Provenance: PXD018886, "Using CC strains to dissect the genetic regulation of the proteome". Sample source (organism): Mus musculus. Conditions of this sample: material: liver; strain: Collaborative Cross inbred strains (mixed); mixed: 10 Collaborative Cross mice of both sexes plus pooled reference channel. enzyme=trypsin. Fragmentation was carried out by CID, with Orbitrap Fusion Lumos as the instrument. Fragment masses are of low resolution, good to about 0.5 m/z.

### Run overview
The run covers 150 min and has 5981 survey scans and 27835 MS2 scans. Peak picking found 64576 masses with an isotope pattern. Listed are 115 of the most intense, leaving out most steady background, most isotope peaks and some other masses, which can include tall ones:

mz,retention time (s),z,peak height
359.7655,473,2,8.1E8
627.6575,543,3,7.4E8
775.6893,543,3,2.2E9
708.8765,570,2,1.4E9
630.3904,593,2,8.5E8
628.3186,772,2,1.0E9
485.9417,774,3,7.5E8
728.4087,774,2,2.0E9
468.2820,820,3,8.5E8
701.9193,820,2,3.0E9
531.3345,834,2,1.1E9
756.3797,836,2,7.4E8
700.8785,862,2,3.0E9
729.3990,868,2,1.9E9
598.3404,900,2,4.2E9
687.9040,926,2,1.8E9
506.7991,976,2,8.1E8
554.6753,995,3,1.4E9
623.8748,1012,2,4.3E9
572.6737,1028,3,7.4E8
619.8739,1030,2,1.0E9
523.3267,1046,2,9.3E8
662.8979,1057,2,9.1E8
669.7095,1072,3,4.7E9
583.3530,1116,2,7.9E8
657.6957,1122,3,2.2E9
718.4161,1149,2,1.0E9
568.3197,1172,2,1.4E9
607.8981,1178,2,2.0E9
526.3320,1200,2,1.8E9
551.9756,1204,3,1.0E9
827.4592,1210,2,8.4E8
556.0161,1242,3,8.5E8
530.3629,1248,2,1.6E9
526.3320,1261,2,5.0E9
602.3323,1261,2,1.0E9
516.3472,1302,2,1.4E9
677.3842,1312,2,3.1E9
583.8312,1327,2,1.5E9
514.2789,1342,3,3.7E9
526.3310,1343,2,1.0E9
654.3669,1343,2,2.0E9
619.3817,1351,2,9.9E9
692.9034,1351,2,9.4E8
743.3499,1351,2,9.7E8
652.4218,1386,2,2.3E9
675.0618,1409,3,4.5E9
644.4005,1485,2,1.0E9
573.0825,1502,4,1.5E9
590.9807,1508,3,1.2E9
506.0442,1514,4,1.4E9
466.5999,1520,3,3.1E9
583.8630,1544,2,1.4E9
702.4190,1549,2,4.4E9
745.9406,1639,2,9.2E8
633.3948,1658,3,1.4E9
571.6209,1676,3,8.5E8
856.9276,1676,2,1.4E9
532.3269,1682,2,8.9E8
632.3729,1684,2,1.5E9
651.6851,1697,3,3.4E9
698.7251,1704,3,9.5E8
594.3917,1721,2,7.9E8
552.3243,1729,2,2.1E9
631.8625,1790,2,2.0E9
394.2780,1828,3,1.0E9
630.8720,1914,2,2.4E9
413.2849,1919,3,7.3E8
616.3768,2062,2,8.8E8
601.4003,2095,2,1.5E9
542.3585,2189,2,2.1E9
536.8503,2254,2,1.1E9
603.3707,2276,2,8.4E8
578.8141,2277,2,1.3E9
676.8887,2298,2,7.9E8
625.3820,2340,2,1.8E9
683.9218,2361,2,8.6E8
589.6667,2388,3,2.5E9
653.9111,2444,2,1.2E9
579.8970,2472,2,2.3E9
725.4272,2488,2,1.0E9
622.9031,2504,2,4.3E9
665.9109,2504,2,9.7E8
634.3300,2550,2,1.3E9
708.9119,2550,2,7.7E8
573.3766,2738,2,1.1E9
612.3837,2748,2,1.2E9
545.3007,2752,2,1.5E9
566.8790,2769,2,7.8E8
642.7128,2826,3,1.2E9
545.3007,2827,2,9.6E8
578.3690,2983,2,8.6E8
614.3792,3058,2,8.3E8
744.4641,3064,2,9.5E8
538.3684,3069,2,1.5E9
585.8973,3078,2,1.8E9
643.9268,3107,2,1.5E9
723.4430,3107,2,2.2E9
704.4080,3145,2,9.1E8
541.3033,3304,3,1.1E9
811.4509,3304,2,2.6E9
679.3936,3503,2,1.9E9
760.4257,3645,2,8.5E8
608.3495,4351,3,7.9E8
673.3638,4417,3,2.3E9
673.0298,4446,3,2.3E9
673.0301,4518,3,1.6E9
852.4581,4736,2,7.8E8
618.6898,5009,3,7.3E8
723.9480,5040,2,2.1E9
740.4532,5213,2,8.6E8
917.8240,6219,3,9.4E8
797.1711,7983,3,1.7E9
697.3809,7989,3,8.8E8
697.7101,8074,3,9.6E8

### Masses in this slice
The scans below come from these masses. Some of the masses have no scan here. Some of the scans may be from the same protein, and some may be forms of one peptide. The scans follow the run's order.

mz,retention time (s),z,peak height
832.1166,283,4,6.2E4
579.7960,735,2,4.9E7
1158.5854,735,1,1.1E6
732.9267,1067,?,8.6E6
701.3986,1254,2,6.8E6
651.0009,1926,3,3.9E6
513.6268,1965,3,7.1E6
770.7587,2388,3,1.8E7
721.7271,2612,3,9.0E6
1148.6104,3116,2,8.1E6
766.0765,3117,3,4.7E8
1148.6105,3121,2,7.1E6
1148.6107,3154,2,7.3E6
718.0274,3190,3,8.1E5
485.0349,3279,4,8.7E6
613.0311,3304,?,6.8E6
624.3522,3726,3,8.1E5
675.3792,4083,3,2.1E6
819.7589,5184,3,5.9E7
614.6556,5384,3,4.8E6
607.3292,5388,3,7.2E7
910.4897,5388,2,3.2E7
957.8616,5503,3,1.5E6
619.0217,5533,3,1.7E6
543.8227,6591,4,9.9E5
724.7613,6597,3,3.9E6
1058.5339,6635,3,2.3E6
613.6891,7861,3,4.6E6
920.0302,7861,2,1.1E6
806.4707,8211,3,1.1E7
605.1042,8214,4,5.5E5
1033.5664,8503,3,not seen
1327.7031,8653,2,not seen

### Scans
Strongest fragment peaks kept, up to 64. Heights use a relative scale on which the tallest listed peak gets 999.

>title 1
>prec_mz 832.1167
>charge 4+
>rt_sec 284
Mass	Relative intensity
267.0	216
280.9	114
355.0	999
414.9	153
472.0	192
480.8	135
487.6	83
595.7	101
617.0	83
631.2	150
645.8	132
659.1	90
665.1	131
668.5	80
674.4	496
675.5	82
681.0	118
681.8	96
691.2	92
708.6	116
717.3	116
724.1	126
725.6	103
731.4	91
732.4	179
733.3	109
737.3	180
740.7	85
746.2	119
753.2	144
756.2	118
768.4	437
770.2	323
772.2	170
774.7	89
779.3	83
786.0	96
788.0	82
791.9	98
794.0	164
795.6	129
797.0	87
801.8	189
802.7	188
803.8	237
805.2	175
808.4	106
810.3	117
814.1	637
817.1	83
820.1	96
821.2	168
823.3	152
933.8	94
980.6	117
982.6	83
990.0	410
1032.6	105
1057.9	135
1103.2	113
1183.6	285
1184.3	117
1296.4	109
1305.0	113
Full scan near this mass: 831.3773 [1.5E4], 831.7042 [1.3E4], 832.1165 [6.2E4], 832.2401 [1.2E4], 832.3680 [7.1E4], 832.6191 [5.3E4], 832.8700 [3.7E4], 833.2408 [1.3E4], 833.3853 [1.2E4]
Potential peptides: {"(tmt)-EK(tmt)EEEEEEEDEDASGGDQDQEERR": "90%"}
Protein: Double-strand-break repair protein rad21 homolog (Rad21, Q61550)
Explained peaks: 480.8 (y7^2+) | 617.0 (b6^2+) | 674.4 (y12^2+) | 717.3 (y5) | 746.2 (b8^2+) | 990.0 (b12^2+ or y23^3+) | 1183.6 (b17^2+) | 1305.0 (b19^2+)

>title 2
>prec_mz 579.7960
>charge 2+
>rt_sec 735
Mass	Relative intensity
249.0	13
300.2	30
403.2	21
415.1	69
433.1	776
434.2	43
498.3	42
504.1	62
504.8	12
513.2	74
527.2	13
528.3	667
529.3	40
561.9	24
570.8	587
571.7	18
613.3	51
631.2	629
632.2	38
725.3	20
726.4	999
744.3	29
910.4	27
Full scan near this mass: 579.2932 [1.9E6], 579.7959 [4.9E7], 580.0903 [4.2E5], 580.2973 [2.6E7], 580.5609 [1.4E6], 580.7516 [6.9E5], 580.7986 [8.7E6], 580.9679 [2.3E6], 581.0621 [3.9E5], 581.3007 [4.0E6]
Potential peptides: {"(tmt)-NALPTPSDD": "99%"}
Protein: Glutathione peroxidase 1 (Gpx1, P11352)
Explained peaks: 249.0 (y2) | 433.1 (y4) | 434.2 (y4 13C) | 528.3 (b3) | 529.3 (b3 13C) | 570.8 (precursor-H2O^2+) | 613.3 (y6-H2O) | 631.2 (y6) | 632.2 (y6 13C) | 726.4 (b5) | 744.3 (y7) | 910.4 (b7)

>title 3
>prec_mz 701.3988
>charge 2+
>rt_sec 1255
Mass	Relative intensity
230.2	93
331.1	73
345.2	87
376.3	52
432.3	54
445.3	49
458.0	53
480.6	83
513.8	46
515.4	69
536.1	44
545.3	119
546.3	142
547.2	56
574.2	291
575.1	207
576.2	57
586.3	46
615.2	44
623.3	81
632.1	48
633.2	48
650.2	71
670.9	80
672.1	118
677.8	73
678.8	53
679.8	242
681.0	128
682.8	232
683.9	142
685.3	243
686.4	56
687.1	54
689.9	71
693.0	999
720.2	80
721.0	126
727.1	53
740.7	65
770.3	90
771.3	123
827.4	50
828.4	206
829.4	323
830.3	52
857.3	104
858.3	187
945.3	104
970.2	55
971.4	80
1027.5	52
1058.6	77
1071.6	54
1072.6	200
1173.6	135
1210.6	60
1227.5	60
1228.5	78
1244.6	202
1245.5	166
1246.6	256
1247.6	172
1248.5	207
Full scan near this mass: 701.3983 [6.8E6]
Potential peptides: {"(tmt)-TGGEPVSLGSLR": "99%"}
Protein: Glutathione peroxidase 1 (Gpx1, P11352)
Explained peaks: 331.1 (b1) | 432.3 (y4) | 445.3 (b3) | 536.1 (y11^2+) | 545.3 (y5) | 546.3 (a4) | 574.2 (b4) | 615.2 (y6-NH3) | 632.1 (y6) | 770.3 (b6) | 828.4 (y8) | 829.4 (a7) | 857.3 (b7) | 1027.5 (b9) | 1071.6 (y11) | 1227.5 (b11)

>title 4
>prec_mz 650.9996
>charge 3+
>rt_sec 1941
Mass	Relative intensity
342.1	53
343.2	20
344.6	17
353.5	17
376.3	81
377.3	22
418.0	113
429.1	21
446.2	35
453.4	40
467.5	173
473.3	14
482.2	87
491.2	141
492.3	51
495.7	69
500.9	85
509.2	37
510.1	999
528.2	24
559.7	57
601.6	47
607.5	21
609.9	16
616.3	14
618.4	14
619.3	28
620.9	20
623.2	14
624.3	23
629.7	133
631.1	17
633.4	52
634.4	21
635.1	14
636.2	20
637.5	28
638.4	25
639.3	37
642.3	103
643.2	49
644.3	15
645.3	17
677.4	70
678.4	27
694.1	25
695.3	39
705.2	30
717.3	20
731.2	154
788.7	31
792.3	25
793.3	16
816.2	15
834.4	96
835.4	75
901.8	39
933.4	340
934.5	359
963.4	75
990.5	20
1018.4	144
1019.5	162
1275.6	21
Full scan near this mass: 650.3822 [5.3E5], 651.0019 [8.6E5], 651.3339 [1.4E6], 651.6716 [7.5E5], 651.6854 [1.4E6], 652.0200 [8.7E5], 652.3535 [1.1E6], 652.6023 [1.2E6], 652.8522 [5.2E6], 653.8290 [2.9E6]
Potential peptides: {"(tmt)-LM(ox)SQEVPEDWDK(tmt)": "99%"}
Protein: Protein disulfide-isomerase (P4hb, P09103)
Explained peaks: 376.3 (y1) | 377.3 (y1 13C) | 418.0 (b5^2+) | 467.5 (b6^2+) | 491.2 (y2) | 492.3 (y2 13C) | 500.9 (y6-H2O^2+) | 510.1 (y6^2+) | 677.4 (y3) | 678.4 (y3 13C) | 705.2 (b4) | 731.2 (y10^2+ or b10^2+) | 792.3 (y4) | 793.3 (y4 13C) | 834.4 (b5) | 933.4 (b6) | 1018.4 (y6)

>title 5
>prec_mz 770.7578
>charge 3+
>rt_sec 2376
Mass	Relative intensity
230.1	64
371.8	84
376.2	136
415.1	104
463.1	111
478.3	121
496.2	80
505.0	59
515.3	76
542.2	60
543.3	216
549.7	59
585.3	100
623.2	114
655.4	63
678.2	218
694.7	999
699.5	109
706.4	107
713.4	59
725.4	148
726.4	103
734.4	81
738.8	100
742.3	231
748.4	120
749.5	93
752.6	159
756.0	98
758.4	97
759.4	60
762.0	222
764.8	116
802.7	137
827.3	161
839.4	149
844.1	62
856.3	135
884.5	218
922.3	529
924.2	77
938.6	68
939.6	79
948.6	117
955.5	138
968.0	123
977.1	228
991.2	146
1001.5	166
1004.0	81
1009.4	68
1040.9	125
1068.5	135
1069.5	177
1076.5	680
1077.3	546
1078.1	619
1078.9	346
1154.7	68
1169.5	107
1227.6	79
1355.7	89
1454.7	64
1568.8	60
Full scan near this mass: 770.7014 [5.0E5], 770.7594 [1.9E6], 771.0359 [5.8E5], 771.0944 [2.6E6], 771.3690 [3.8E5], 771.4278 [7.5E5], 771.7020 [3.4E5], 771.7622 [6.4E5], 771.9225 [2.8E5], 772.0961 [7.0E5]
Potential peptides: {"(tmt)-GQQYTDSFAQVNPLRK(tmt)": "99%"}
Protein: glutathione transferase (Gm20441, G3UYJ7)
Explained peaks: 371.8 (y4^2+) | 376.2 (y1) | 415.1 (b2) | 478.3 (y6^2+) | 542.2 (y7^2+) | 543.3 (b3) | 678.2 (b10^2+ or a4) | 694.7 (y10^2+) | 706.4 (b4) | 725.4 (y4-NH3) | 742.3 (y4) | 752.6 (y11^2+) | 764.8 (precursor-H2O^3+) | 802.7 (y12^2+) | 839.4 (y5-NH3) | 856.3 (y5) | 884.5 (y13^2+) | 922.3 (b6) | 938.6 (y6-NH3) | 939.6 (y14-H2O^2+) | 948.6 (y14^2+) | 955.5 (y6) | 968.0 (b15^2+) | 1009.4 (b7) | 1154.7 (y8) | 1227.6 (b9) | 1355.7 (b10) | 1454.7 (b11) | 1568.8 (b12)

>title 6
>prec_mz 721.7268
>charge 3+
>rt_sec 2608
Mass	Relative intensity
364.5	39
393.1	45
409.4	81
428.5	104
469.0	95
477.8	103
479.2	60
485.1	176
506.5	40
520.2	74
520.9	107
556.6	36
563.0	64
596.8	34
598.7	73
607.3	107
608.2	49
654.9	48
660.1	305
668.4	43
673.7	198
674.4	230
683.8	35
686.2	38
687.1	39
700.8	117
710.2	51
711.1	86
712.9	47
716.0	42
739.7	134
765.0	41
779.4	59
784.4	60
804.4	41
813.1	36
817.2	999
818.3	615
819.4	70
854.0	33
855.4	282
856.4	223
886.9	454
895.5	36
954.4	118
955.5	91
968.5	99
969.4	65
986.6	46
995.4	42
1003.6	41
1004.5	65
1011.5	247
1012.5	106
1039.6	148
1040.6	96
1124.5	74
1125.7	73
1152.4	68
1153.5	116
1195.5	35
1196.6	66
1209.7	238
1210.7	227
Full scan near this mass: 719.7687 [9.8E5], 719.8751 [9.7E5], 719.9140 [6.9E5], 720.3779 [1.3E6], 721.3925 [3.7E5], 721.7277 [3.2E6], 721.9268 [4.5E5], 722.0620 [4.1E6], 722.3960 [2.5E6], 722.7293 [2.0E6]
Potential peptides: {"(tmt)-VNINGGAIALGHPLGASGC(cam)R": "99%"}
Protein: a variant or close relative of Acetyl-CoA acetyltransferase, cytosolic (Acat2, Q8CAY6)
Explained peaks: 409.4 (y8^2+) | 477.8 (y9^2+) | 479.2 (y4) | 563.0 (y11^2+) | 607.3 (y6) | 608.2 (y6 13C) | 654.9 (y13^2+) | 674.4 (b12^2+) | 784.4 (b6) | 804.4 (y17^2+) | 817.2 (y8) | 818.3 (y8 13C) | 855.4 (b7) | 886.9 (b17^2+) | 954.4 (y9) | 955.5 (y9 13C) | 968.5 (b8) | 969.4 (b8 13C) | 1011.5 (y10) | 1012.5 (y10 13C) | 1039.6 (b9) | 1040.6 (b9 13C) | 1124.5 (y11) | 1195.5 (y12) | 1209.7 (b11) | 1210.7 (b11 13C)

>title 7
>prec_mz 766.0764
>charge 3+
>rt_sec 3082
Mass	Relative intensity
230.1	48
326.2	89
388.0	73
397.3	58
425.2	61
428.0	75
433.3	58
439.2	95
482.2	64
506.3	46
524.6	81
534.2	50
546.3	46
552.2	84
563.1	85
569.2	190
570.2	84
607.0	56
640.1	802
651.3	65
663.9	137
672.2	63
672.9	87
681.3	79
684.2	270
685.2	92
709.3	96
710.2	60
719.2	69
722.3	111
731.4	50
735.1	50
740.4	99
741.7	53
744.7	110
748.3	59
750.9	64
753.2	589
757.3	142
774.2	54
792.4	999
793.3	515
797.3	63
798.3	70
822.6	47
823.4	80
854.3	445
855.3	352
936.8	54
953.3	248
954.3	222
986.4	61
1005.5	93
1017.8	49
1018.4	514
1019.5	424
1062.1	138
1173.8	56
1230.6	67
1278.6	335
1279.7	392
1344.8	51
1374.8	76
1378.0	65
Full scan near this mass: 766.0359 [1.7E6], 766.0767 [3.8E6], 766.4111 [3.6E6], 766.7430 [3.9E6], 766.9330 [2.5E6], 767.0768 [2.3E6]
Potential peptides: {"(tmt)-YLGTQPEPDIVGLDSGHIR": "99%"}
Protein: Thiosulfate sulfurtransferase (Tst, P52196)
Explained peaks: 425.2 (y3) | 482.2 (y4) | 506.3 (b2) | 534.2 (y10^2+) | 552.2 (y5-NH3) | 563.1 (b3) | 569.2 (y5) | 570.2 (y5 13C) | 640.1 (y12^2+) | 672.9 (b10^2+) | 684.2 (y6) | 685.2 (y6 13C) | 722.3 (b11^2+) | 753.2 (y14^2+) | 792.4 (b5) | 793.3 (b5 13C) | 797.3 (y7) | 854.3 (y8) | 1005.5 (b17^2+) | 1018.4 (b7) | 1019.5 (b7 13C) | 1230.6 (b9) | 1278.6 (y12)

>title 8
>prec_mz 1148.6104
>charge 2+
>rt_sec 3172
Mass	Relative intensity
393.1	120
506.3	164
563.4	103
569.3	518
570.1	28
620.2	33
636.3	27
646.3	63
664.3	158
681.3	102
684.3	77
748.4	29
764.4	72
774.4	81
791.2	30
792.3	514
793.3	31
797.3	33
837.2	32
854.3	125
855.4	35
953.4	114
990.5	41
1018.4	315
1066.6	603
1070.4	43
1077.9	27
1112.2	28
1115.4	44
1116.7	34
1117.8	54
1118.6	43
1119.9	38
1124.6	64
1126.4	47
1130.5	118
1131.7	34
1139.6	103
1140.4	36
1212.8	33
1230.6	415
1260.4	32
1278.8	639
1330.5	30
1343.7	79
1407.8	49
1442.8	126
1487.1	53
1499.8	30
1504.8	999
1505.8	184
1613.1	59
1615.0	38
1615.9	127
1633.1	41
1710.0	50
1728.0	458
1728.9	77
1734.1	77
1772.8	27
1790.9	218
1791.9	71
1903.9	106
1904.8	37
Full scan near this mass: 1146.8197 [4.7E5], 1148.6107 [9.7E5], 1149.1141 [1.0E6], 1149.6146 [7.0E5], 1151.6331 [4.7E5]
The same neutral mass as scan 7, in a different charge state, but 2 min later. Recurring here: that scan's b3, b5, b7, b9, y5, y6, y8 and y12.
Potential peptides: {"(tmt)-YLGTQPEPDIVGLDSGHIR": "99%"}
Protein: Thiosulfate sulfurtransferase (Tst, P52196)
Explained peaks: 393.1 (b1) | 506.3 (b2) | 563.4 (b3) | 569.3 (y5) | 570.1 (y5 13C) | 636.3 (a4) | 646.3 (b4-H2O) | 664.3 (b4) | 684.3 (y6) | 764.4 (a5) | 774.4 (b5-H2O) | 792.3 (b5) | 793.3 (b5 13C) | 854.3 (y8) | 855.4 (y8 13C) | 953.4 (y9) | 990.5 (a7) | 1018.4 (b7) | 1066.6 (y10) | 1139.6 (precursor-H2O^2+) | 1230.6 (b9) | 1278.8 (y12) | 1343.7 (b10) | 1407.8 (y13) | 1442.8 (b11) | 1499.8 (b12) | 1504.8 (y14) | 1505.8 (y14 13C) | 1615.9 (y15-NH3) | 1710.0 (b14-H2O) | 1728.0 (b14) | 1728.9 (b14 13C) | 1772.8 (y17-H2O) | 1790.9 (y17) | 1791.9 (y17 13C) | 1903.9 (y18) | 1904.8 (y18 13C)

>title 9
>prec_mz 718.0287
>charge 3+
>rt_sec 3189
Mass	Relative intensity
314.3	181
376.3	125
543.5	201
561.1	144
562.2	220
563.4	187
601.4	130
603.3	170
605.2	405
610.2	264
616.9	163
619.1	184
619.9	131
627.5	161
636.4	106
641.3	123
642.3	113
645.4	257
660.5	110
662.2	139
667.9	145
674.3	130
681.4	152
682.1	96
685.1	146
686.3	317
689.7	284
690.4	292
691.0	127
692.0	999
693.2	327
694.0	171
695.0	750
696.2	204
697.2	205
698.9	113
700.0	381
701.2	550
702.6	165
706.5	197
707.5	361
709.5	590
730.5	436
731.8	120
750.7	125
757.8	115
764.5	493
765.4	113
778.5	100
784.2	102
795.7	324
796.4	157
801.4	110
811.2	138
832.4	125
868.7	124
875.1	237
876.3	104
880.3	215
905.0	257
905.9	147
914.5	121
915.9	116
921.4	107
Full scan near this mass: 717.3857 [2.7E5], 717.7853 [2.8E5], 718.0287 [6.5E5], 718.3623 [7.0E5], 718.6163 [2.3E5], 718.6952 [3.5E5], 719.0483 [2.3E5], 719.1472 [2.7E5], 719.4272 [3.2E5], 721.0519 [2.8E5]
Potential peptides: {"(tmt)-GVAALC(cam)IGGGM(ox)GVAMC(cam)VQR": "90%"}
Protein: Acetyl-CoA acetyltransferase, cytosolic (Acat2, Q8CAY6)
Explained peaks: 543.5 (b10^2+) | 562.2 (y4) | 616.9 (b11^2+) | 641.3 (b5) | 645.4 (b12^2+) | 695.0 (b13^2+) | 730.5 (b14^2+) | 764.5 (y6) | 765.4 (y6 13C) | 795.7 (b15^2+) | 801.4 (b6) | 914.5 (b7)

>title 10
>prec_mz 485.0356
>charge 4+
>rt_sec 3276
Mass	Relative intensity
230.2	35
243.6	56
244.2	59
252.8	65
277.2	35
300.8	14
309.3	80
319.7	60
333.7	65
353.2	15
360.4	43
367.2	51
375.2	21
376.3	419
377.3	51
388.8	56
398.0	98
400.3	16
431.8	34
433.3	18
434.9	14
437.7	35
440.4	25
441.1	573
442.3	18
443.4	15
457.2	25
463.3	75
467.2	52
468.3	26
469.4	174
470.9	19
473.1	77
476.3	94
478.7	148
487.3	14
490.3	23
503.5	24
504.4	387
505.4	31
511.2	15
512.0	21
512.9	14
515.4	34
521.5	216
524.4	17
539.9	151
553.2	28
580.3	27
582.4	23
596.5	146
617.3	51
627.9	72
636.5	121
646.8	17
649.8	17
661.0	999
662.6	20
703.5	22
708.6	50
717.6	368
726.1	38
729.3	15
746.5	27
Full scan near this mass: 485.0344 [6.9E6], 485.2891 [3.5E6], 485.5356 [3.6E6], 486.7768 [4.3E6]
Potential peptides: {"(tmt)-HWLFGHALEIQK(tmt)": "99%"}
Protein: Cytochrome P450 4B1 (Cyp4b1, Q64462)
Explained peaks: 309.3 (y3^2+) | 367.2 (b1) | 376.3 (y1) | 377.3 (y1 13C) | 398.0 (b8^3+) | 441.1 (b9^3+) | 478.7 (b10^3+) | 504.4 (y2 or b6^2+) | 521.5 (b11^3+) | 539.9 (b7^2+) | 553.2 (b2) | 596.5 (b8^2+) | 617.3 (y3) | 636.5 (y9^2+) | 661.0 (b9^2+) | 717.6 (b10^2+) | 746.5 (y4)

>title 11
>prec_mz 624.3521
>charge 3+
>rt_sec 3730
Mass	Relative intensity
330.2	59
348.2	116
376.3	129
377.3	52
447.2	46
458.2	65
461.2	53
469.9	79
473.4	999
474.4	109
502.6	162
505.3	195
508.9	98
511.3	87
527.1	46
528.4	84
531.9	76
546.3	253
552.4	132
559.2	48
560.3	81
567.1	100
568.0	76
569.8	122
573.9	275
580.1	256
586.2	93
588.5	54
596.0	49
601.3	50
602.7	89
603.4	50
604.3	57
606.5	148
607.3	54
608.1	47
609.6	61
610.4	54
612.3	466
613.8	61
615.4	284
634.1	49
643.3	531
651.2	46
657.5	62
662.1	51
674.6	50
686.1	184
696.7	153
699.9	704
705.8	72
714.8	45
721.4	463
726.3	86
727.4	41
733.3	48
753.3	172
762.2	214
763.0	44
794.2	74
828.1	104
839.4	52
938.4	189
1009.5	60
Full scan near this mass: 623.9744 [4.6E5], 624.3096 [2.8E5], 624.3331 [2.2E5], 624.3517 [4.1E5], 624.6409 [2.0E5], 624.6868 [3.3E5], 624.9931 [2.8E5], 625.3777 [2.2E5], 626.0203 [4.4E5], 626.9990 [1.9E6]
Potential peptides: {"(tmt)-SVM(ox)LYVAEM(ox)IPK(tmt)": "90%"}
Protein: Signal recognition particle 19 kDa protein (Srp19, Q9D7A6)
Explained peaks: 376.3 (y1) | 469.9 (b6^2+) | 473.4 (y2) | 474.4 (y2 13C) | 505.3 (b7^2+) | 569.8 (b8^2+) | 586.2 (y3) | 643.3 (b9^2+) | 699.9 (b10^2+) | 733.3 (y4) | 839.4 (b5) | 938.4 (b6) | 1009.5 (b7)

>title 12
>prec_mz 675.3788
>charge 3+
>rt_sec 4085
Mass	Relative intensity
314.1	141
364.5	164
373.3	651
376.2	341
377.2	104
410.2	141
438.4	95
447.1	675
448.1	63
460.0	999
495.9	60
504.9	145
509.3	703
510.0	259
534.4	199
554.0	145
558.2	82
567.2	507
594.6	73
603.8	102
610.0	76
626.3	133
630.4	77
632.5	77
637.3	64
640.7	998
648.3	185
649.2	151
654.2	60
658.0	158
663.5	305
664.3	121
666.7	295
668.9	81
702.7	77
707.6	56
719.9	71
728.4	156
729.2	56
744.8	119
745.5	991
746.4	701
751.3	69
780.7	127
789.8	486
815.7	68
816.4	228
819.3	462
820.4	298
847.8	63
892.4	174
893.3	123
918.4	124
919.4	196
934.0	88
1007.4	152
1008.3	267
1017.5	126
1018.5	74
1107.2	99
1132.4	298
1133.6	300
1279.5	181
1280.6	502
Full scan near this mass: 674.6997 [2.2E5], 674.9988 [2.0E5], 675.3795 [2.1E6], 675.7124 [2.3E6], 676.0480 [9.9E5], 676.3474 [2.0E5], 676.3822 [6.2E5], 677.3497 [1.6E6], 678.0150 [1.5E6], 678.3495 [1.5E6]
Potential peptides: {"(tmt)-AGFTGGVVVDFPNSAK(tmt)": "99%"}
Protein: 18S rRNA (guanine-N(7))-methyltransferase (Bud23, Q9CY21)
Explained peaks: 373.3 (y5^2+) | 376.2 (y1) | 377.2 (y1 13C) | 447.1 (y2) | 448.1 (y2 13C) | 460.0 (b8^2+) | 509.3 (b9^2+) | 534.4 (y3) | 554.0 (y8^2+) | 567.2 (b10^2+) | 630.4 (y4-H2O) | 640.7 (b11^2+) | 648.3 (y4) | 728.4 (y5-NH3) | 729.2 (y5-NH3 13C) | 745.5 (y5) | 751.3 (y13-H2O^2+) | 789.8 (b14^2+) | 819.3 (b7) | 820.4 (b7 13C) | 892.4 (y6) | 893.3 (y6 13C) | 918.4 (b8) | 1007.4 (y7) | 1017.5 (b9) | 1018.5 (b9 13C) | 1132.4 (b10) | 1279.5 (b11)

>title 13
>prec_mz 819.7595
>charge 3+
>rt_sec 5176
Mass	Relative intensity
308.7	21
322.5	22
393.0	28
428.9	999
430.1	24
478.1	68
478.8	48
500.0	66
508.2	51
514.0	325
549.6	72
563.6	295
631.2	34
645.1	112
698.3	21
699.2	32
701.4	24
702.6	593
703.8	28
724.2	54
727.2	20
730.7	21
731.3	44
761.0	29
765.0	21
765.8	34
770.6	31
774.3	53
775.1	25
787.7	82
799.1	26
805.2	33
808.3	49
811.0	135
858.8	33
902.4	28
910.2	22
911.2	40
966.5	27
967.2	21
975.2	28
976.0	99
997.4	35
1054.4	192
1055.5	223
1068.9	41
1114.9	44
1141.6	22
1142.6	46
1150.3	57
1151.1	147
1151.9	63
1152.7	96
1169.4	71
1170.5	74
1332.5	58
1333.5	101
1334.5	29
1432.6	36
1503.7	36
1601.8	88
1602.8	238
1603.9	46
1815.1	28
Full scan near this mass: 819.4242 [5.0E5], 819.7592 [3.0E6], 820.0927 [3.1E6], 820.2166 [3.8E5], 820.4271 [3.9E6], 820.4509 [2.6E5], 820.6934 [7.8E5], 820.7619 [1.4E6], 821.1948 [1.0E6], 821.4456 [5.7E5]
Potential peptides: {"(tmt)-GK(tmt)PDVAVYDGSWSEWFR": "99%"}
Protein: Thiosulfate sulfurtransferase (Tst, P52196)
Explained peaks: 428.9 (b4^2+) | 508.2 (y3) | 514.0 (b6^2+) | 563.6 (b7^2+) | 645.1 (b8^2+) | 702.6 (b9^2+) | 724.2 (y5) | 774.3 (b11^2+) | 910.2 (y6) | 911.2 (b13^2+) | 966.5 (b14-H2O^2+) | 976.0 (b14^2+) | 997.4 (y7) | 1054.4 (y8) | 1169.4 (y9) | 1332.5 (y10) | 1601.8 (y13)

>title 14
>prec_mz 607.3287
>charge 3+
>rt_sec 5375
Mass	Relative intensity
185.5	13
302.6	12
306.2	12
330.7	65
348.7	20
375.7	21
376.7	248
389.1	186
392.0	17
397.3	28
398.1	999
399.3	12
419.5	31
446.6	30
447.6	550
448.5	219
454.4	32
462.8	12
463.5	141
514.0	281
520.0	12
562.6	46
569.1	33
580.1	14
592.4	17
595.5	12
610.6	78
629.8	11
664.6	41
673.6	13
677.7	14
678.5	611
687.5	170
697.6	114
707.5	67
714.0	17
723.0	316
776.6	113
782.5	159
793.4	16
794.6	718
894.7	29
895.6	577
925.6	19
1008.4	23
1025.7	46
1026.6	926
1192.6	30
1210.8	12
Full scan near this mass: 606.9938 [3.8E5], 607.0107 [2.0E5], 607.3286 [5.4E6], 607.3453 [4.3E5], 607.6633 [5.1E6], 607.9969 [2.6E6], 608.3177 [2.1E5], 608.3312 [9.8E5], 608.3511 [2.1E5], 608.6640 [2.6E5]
Potential peptides: {"(tmt)-EFFEIMPSYAK(tmt)": "99%"}
Protein: Propionyl-CoA carboxylase beta chain, mitochondrial (Pccb, Q99MN9)
Explained peaks: 389.1 (y5-H2O^2+) | 398.1 (y5^2+) | 447.6 (y2) | 454.4 (y6-H2O^2+) | 463.5 (y6^2+) | 514.0 (b6^2+) | 562.6 (b7^2+) | 610.6 (y3) | 678.5 (b9-H2O^2+) | 687.5 (b9^2+) | 697.6 (y4) | 723.0 (b10^2+) | 776.6 (y5-H2O) | 782.5 (b4) | 794.6 (y5) | 895.6 (b5) | 925.6 (y6) | 1026.6 (b6) | 1210.8 (b8)

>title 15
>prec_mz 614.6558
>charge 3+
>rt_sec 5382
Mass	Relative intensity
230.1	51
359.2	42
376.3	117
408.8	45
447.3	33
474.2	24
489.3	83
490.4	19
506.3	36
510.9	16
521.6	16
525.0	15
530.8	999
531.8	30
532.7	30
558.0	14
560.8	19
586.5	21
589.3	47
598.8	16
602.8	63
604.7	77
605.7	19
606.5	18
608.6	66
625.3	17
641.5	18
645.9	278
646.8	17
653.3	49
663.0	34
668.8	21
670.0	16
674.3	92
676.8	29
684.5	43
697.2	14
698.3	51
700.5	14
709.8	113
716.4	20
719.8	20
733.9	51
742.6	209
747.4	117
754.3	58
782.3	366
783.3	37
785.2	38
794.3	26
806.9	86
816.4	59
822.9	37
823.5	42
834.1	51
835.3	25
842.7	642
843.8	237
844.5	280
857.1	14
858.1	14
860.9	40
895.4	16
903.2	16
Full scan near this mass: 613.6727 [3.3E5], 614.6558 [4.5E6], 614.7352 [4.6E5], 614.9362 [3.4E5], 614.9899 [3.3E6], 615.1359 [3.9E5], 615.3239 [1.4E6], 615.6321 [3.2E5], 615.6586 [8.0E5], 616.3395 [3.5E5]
Potential peptides: unknown

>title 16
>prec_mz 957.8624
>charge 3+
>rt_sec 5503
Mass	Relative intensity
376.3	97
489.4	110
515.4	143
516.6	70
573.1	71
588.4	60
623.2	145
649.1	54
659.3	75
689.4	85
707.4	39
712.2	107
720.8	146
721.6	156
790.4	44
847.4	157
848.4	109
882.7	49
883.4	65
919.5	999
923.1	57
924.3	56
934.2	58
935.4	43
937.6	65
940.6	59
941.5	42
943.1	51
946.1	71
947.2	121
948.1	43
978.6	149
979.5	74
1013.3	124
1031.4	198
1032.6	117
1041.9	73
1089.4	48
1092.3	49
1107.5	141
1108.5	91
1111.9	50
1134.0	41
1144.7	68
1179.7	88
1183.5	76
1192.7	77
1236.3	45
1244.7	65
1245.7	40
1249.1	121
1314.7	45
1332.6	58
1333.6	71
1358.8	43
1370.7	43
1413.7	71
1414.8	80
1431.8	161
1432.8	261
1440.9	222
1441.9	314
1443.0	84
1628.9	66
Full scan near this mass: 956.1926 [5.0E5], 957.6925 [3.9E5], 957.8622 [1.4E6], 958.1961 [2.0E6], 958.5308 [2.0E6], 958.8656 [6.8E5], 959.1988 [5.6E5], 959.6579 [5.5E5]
Potential peptides: {"(tmt)-TAIGSFN(-nh3)GALSTVPVHEMGTTVIK(tmt)": "65%"}
Protein: Acetyl-CoA acetyltransferase, cytosolic (Acat2, Q8CAY6), if the peptide is right
Explained peaks: 376.3 (y1) | 489.4 (y2) | 515.4 (b3) | 588.4 (y3) | 623.2 (y9^2+) | 659.3 (b5) | 689.4 (y4) | 707.4 (b13-H2O^2+) | 720.8 (y11^2+) | 790.4 (y5) | 847.4 (y6) | 848.4 (y6 13C) | 978.6 (y7) | 979.5 (y7 13C) | 1013.3 (b18^2+) | 1031.4 (b9) | 1092.3 (b20^2+) | 1107.5 (y8 or y19^2+) | 1144.7 (b10) | 1244.7 (y9) | 1245.7 (y9 13C) | 1249.1 (b23^2+) | 1314.7 (b12-H2O) | 1332.6 (b12) | 1413.7 (b13-H2O) | 1431.8 (b13) | 1440.9 (y11)

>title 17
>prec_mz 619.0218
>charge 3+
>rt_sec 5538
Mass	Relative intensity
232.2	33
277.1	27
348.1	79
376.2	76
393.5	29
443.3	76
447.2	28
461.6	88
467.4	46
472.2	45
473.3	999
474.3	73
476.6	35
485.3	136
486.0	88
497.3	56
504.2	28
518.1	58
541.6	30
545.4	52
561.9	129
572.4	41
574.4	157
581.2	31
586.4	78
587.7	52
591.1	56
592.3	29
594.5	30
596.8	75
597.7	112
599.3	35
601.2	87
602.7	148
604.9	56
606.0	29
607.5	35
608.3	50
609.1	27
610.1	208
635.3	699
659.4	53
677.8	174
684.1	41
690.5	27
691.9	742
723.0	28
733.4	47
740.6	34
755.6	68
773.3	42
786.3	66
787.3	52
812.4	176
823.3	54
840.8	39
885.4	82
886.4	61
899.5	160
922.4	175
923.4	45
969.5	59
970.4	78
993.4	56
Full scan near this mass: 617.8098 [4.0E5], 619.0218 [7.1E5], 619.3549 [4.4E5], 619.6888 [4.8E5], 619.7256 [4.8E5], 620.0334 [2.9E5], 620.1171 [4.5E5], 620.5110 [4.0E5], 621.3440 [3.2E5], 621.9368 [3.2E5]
Compared with scan 11, this peptide measures about 15.99 Da lighter. Recurring here: scan 11's y1, y2, y3 and y4. Moved by the same mass, divided by the ion's charge: that scan's b5 to 823.3, b6 to 922.4, b6^2+ to 461.6, b7 to 993.4, b8^2+ to 561.9.
Potential peptides: {"(tmt)-SVMLYVAEM(ox)IPK(tmt)": "99%"}
Protein: Signal recognition particle 19 kDa protein (Srp19, Q9D7A6)
Explained peaks: 376.2 (y1) | 461.6 (b6^2+) | 467.4 (y6^2+) | 473.3 (y2) | 474.3 (y2 13C) | 561.9 (b8^2+) | 586.4 (y3) | 635.3 (b9^2+) | 691.9 (b10^2+) | 733.4 (y4) | 823.3 (b5) | 922.4 (b6) | 923.4 (b6 13C) | 993.4 (b7)

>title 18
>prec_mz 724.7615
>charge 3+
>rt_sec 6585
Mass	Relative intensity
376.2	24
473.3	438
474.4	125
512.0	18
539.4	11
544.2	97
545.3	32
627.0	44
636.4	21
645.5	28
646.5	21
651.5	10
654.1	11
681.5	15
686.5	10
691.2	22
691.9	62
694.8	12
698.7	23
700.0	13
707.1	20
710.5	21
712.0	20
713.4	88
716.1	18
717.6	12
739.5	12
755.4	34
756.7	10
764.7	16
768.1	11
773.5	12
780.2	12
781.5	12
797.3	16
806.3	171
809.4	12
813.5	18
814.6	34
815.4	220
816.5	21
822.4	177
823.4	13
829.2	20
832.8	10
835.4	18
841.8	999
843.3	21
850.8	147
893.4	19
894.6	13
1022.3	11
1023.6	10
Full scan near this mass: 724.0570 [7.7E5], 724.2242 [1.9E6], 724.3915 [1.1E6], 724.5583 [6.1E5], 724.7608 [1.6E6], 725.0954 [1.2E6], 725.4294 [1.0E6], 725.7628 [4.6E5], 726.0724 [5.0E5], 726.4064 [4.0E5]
Potential peptides: {"(tmt)-QLPLVIEFTEQTAPK(tmt)": "99%"}
Protein: Protein disulfide-isomerase (P4hb, P09103)
Explained peaks: 376.2 (y1) | 473.3 (y2) | 474.4 (y2 13C) | 544.2 (y3) | 545.3 (y3 13C) | 627.0 (b9-H2O^2+) | 645.5 (y4) | 815.4 (b12^2+) | 841.8 (b13-H2O^2+) | 850.8 (b13^2+)

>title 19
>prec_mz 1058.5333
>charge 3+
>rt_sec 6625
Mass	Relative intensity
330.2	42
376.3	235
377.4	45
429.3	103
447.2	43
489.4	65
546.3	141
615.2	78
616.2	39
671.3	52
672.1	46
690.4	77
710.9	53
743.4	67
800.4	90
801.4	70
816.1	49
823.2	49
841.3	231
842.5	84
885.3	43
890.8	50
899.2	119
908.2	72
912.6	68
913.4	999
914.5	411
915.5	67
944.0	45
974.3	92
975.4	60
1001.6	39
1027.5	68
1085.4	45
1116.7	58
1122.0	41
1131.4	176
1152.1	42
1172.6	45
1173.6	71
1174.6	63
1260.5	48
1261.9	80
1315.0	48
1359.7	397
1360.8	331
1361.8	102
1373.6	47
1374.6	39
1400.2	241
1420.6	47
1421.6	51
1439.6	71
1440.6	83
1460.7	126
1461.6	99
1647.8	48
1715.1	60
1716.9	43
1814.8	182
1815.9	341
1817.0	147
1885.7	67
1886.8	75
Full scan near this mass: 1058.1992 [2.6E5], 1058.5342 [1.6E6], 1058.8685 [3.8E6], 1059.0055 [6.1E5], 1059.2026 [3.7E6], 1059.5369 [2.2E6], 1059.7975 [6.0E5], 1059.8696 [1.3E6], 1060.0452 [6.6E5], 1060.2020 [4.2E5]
Potential peptides: {"(tmt)-QASVGAGIPYSVPAWSC(cam)QMIC(triox)GSGLK(tmt)": "90%"}
Protein: Acetyl-CoA acetyltransferase, cytosolic (Acat2, Q8CAY6)
Explained peaks: 330.2 (a1) | 376.3 (y1) | 377.4 (y1 13C) | 429.3 (b2) | 489.4 (y2) | 546.3 (y3) | 690.4 (y5) | 743.4 (b6) | 800.4 (b7) | 841.3 (y6) | 842.5 (y6 13C) | 899.2 (y14-H2O^2+) | 913.4 (b8) | 914.5 (b8 13C) | 1085.4 (y8) | 1122.0 (y18-H2O^2+) | 1131.4 (y18^2+) | 1173.6 (b10) | 1174.6 (b10 13C) | 1260.5 (b11) | 1359.7 (b12) | 1360.8 (b12 13C) | 1373.6 (y10) | 1374.6 (y10 13C) | 1460.7 (y11) | 1461.6 (y11 13C) | 1814.8 (y14)

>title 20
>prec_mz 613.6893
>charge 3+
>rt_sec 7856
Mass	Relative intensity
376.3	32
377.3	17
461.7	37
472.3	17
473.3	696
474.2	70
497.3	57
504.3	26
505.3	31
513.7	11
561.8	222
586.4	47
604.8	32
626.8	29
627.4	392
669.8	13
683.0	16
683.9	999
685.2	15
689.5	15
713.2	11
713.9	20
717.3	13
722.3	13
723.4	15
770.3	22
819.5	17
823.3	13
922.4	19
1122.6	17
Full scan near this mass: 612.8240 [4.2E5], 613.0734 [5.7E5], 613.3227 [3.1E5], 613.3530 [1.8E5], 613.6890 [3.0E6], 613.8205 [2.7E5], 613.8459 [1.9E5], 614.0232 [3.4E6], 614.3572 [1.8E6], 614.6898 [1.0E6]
Against scan 17, the neutral mass is about 16.00 Da lighter. The peaks in common include that scan's b6^2+, b8^2+, y1, y2 and y3. Moved by the same mass, divided by the ion's charge: scan 17's b9^2+ to 627.4, b10^2+ to 683.9.
Potential peptides: {"(tmt)-SVMLYVAEMIPK(tmt)": "99%"}
Protein: Signal recognition particle 19 kDa protein (Srp19, Q9D7A6)
Explained peaks: 376.3 (y1) | 461.7 (b6^2+) | 473.3 (y2) | 474.2 (y2 13C) | 497.3 (b7^2+) | 561.8 (b8^2+) | 586.4 (y3) | 627.4 (b9^2+) | 683.9 (b10^2+) | 1122.6 (b8)

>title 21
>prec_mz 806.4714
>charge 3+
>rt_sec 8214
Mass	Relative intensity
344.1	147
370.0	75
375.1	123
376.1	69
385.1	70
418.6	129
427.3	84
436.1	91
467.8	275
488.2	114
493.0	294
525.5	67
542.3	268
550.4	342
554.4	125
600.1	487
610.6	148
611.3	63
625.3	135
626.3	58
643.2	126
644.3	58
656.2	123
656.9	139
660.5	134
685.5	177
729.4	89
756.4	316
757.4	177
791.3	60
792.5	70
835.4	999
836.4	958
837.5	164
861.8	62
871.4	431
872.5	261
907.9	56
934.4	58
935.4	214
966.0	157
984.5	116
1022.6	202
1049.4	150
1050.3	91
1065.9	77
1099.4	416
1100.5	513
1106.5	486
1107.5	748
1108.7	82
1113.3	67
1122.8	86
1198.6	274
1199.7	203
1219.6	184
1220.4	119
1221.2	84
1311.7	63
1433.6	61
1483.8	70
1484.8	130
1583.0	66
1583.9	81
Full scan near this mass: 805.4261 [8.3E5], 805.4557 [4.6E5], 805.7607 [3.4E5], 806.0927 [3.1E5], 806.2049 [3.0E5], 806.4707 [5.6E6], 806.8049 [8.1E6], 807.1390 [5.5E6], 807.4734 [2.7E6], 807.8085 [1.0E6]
Potential peptides: {"(tmt)-LAQTLDLDVLGDVPLHLSIR": "99%"}
Protein: Iron-sulfur cluster transfer protein NUBPL (Nubpl, Q9CWD8)
Explained peaks: 375.1 (y3) | 436.1 (b6^2+) | 467.8 (y8^2+) | 488.2 (y4) | 525.5 (y9^2+) | 542.3 (b3) | 550.4 (b8^2+) | 610.6 (y11^2+) | 625.3 (y5) | 643.2 (b4) | 644.3 (b4 13C) | 656.2 (b10^2+) | 756.4 (b5) | 757.4 (b5 13C) | 835.4 (y7) | 871.4 (b6) | 872.5 (b6 13C) | 934.4 (y8) | 966.0 (b16^2+) | 984.5 (b7) | 1022.6 (b17^2+) | 1049.4 (y9) | 1050.3 (y9 13C) | 1099.4 (b8) | 1106.5 (y10) | 1198.6 (b9) | 1199.7 (b9 13C) | 1219.6 (y11) | 1311.7 (b10) | 1433.6 (y13) | 1483.8 (b12)

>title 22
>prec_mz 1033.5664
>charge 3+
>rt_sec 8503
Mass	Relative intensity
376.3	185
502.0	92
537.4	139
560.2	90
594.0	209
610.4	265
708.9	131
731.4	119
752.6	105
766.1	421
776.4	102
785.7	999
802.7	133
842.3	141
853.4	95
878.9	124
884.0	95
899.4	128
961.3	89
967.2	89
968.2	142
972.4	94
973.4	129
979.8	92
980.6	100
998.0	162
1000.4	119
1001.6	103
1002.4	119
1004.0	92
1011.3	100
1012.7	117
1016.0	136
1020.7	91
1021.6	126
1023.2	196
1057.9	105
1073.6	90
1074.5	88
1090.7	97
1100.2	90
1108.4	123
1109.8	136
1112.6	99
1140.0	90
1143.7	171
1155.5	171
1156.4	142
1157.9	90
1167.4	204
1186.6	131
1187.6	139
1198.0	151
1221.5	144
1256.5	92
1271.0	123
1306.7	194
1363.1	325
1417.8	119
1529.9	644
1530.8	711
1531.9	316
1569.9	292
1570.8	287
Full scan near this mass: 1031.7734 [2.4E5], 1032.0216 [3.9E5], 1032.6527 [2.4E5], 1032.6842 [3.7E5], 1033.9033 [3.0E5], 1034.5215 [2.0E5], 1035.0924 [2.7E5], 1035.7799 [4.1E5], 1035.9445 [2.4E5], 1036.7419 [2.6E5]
Potential peptides: {"(tmt)-QFLLAAEAIDDIPFGITSNSGVFSK(tmt)": "99%"}
Protein: Protein disulfide-isomerase (P4hb, P09103)
Explained peaks: 376.3 (y1) | 610.4 (y3) | 731.4 (b4) | 785.7 (y13^2+) | 853.4 (y6) | 899.4 (y15^2+) | 1002.4 (b7) | 1023.2 (b17^2+) | 1073.6 (b8) | 1155.5 (y9) | 1156.4 (y9 13C) | 1167.4 (b20^2+) | 1186.6 (b21-H2O^2+ or b9) | 1529.9 (b12) | 1530.8 (b12 13C) | 1569.9 (y13) | 1570.8 (y13 13C)

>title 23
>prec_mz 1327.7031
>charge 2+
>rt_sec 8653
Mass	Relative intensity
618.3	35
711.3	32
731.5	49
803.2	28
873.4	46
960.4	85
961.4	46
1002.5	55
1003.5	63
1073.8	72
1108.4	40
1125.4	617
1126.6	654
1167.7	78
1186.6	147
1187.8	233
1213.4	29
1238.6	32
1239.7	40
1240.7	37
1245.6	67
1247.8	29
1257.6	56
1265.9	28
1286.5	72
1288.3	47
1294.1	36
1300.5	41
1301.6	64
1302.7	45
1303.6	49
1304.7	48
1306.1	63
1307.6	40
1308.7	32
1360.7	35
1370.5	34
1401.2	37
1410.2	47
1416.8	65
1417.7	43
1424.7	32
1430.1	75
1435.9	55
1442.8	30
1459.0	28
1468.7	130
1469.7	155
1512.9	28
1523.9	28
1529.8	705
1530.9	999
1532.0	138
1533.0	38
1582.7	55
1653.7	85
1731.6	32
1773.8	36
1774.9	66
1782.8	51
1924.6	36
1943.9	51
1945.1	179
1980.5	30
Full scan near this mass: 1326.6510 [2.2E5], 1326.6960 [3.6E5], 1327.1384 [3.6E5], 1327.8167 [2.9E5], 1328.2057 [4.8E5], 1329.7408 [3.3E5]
Against scan 22, this peptide measures about 444.29 Da lighter. Shared peaks include scan 22's b4, b7 and b12. Moved by the same mass: scan 22's y9 to 711.3 (y7 here), y13 to 1125.4 (y11 here).
Potential peptides: {"(tmt)-QFLLAAEAIDDIPFGITSNSGVF": "99%"}
Protein: Protein disulfide-isomerase (P4hb, P09103)
Explained peaks: 618.3 (b3) | 711.3 (y7) | 731.5 (b4) | 873.4 (b6) | 1002.5 (b7) | 1125.4 (y11) | 1186.6 (b9) | 1238.6 (y12) | 1301.6 (b10) | 1302.7 (b10 13C) | 1416.8 (b11) | 1417.7 (b11 13C) | 1468.7 (y14) | 1512.9 (b12-NH3) | 1529.8 (b12) | 1773.8 (b14) | 1943.9 (b16)

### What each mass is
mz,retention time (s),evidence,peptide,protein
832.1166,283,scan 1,(tmt)-EK(tmt)EEEEEEEDEDASGGDQDQEERR,Rad21
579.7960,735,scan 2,(tmt)-NALPTPSDD,Gpx1
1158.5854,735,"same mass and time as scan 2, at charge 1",(tmt)-NALPTPSDD,Gpx1
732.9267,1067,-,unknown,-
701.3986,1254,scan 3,(tmt)-TGGEPVSLGSLR,Gpx1
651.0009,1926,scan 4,(tmt)-LM(ox)SQEVPEDWDK(tmt),P4hb
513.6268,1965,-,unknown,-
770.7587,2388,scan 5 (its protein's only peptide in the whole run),(tmt)-GQQYTDSFAQVNPLRK(tmt),glutathione transferase (G3UYJ7) (rests on one peptide)
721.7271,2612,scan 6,(tmt)-VNINGGAIALGHPLGASGC(cam)R,a variant or close relative of Acat2
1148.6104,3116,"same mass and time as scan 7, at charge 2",(tmt)-YLGTQPEPDIVGLDSGHIR,Tst
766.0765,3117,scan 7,(tmt)-YLGTQPEPDIVGLDSGHIR,Tst
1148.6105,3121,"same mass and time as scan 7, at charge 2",(tmt)-YLGTQPEPDIVGLDSGHIR,Tst
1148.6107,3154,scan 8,(tmt)-YLGTQPEPDIVGLDSGHIR,Tst
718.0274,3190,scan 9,(tmt)-GVAALC(cam)IGGGM(ox)GVAMC(cam)VQR,Acat2
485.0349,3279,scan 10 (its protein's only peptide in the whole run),(tmt)-HWLFGHALEIQK(tmt),Cyp4b1 (rests on one peptide)
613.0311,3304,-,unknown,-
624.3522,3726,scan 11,(tmt)-SVM(ox)LYVAEM(ox)IPK(tmt),Srp19
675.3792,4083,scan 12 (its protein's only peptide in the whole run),(tmt)-AGFTGGVVVDFPNSAK(tmt),Bud23 (rests on one peptide)
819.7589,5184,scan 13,(tmt)-GK(tmt)PDVAVYDGSWSEWFR,Tst
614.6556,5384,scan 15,unknown,-
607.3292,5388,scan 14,(tmt)-EFFEIMPSYAK(tmt),Pccb
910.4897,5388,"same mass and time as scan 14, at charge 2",(tmt)-EFFEIMPSYAK(tmt),Pccb
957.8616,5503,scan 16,(tmt)-TAIGSFN(-nh3)GALSTVPVHEMGTTVIK(tmt) (uncertain),"Acat2, if the peptide is right"
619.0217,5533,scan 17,(tmt)-SVMLYVAEM(ox)IPK(tmt),Srp19
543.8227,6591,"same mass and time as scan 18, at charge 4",(tmt)-QLPLVIEFTEQTAPK(tmt),P4hb
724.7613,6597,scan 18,(tmt)-QLPLVIEFTEQTAPK(tmt),P4hb
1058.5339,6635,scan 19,(tmt)-QASVGAGIPYSVPAWSC(cam)QMIC(triox)GSGLK(tmt),Acat2
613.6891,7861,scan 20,(tmt)-SVMLYVAEMIPK(tmt),Srp19
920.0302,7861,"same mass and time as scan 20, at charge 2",(tmt)-SVMLYVAEMIPK(tmt),Srp19
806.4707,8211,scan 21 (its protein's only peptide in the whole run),(tmt)-LAQTLDLDVLGDVPLHLSIR,Nubpl (rests on one peptide)
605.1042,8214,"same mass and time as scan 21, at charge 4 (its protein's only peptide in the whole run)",(tmt)-LAQTLDLDVLGDVPLHLSIR,Nubpl (rests on one peptide)
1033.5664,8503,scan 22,(tmt)-QFLLAAEAIDDIPFGITSNSGVFSK(tmt),P4hb
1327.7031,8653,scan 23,(tmt)-QFLLAAEAIDDIPFGITSNSGVF,P4hb

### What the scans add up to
- Scans 2 and 3: 2 peptides of Glutathione peroxidase 1 (Gpx1, P11352). These scans cover residues 23-34 and 129-137 of its 201 residues.
- Scans 4, 18, 22 and 23: 4 peptides of Protein disulfide-isomerase (P4hb, P09103). These scans cover residues 173-197, 235-249 and 357-368 of its 509 residues.
- Scans 6, 9 and 19: 3 peptides of Acetyl-CoA acetyltransferase, cytosolic (Acat2, Q8CAY6) or of its close relatives. Scan 16 may belong here too.
- Scans 7, 8 and 13: 2 peptides of Thiosulfate sulfurtransferase (Tst, P52196). These scans cover residues 188-206 and 265-281 of its 297 residues.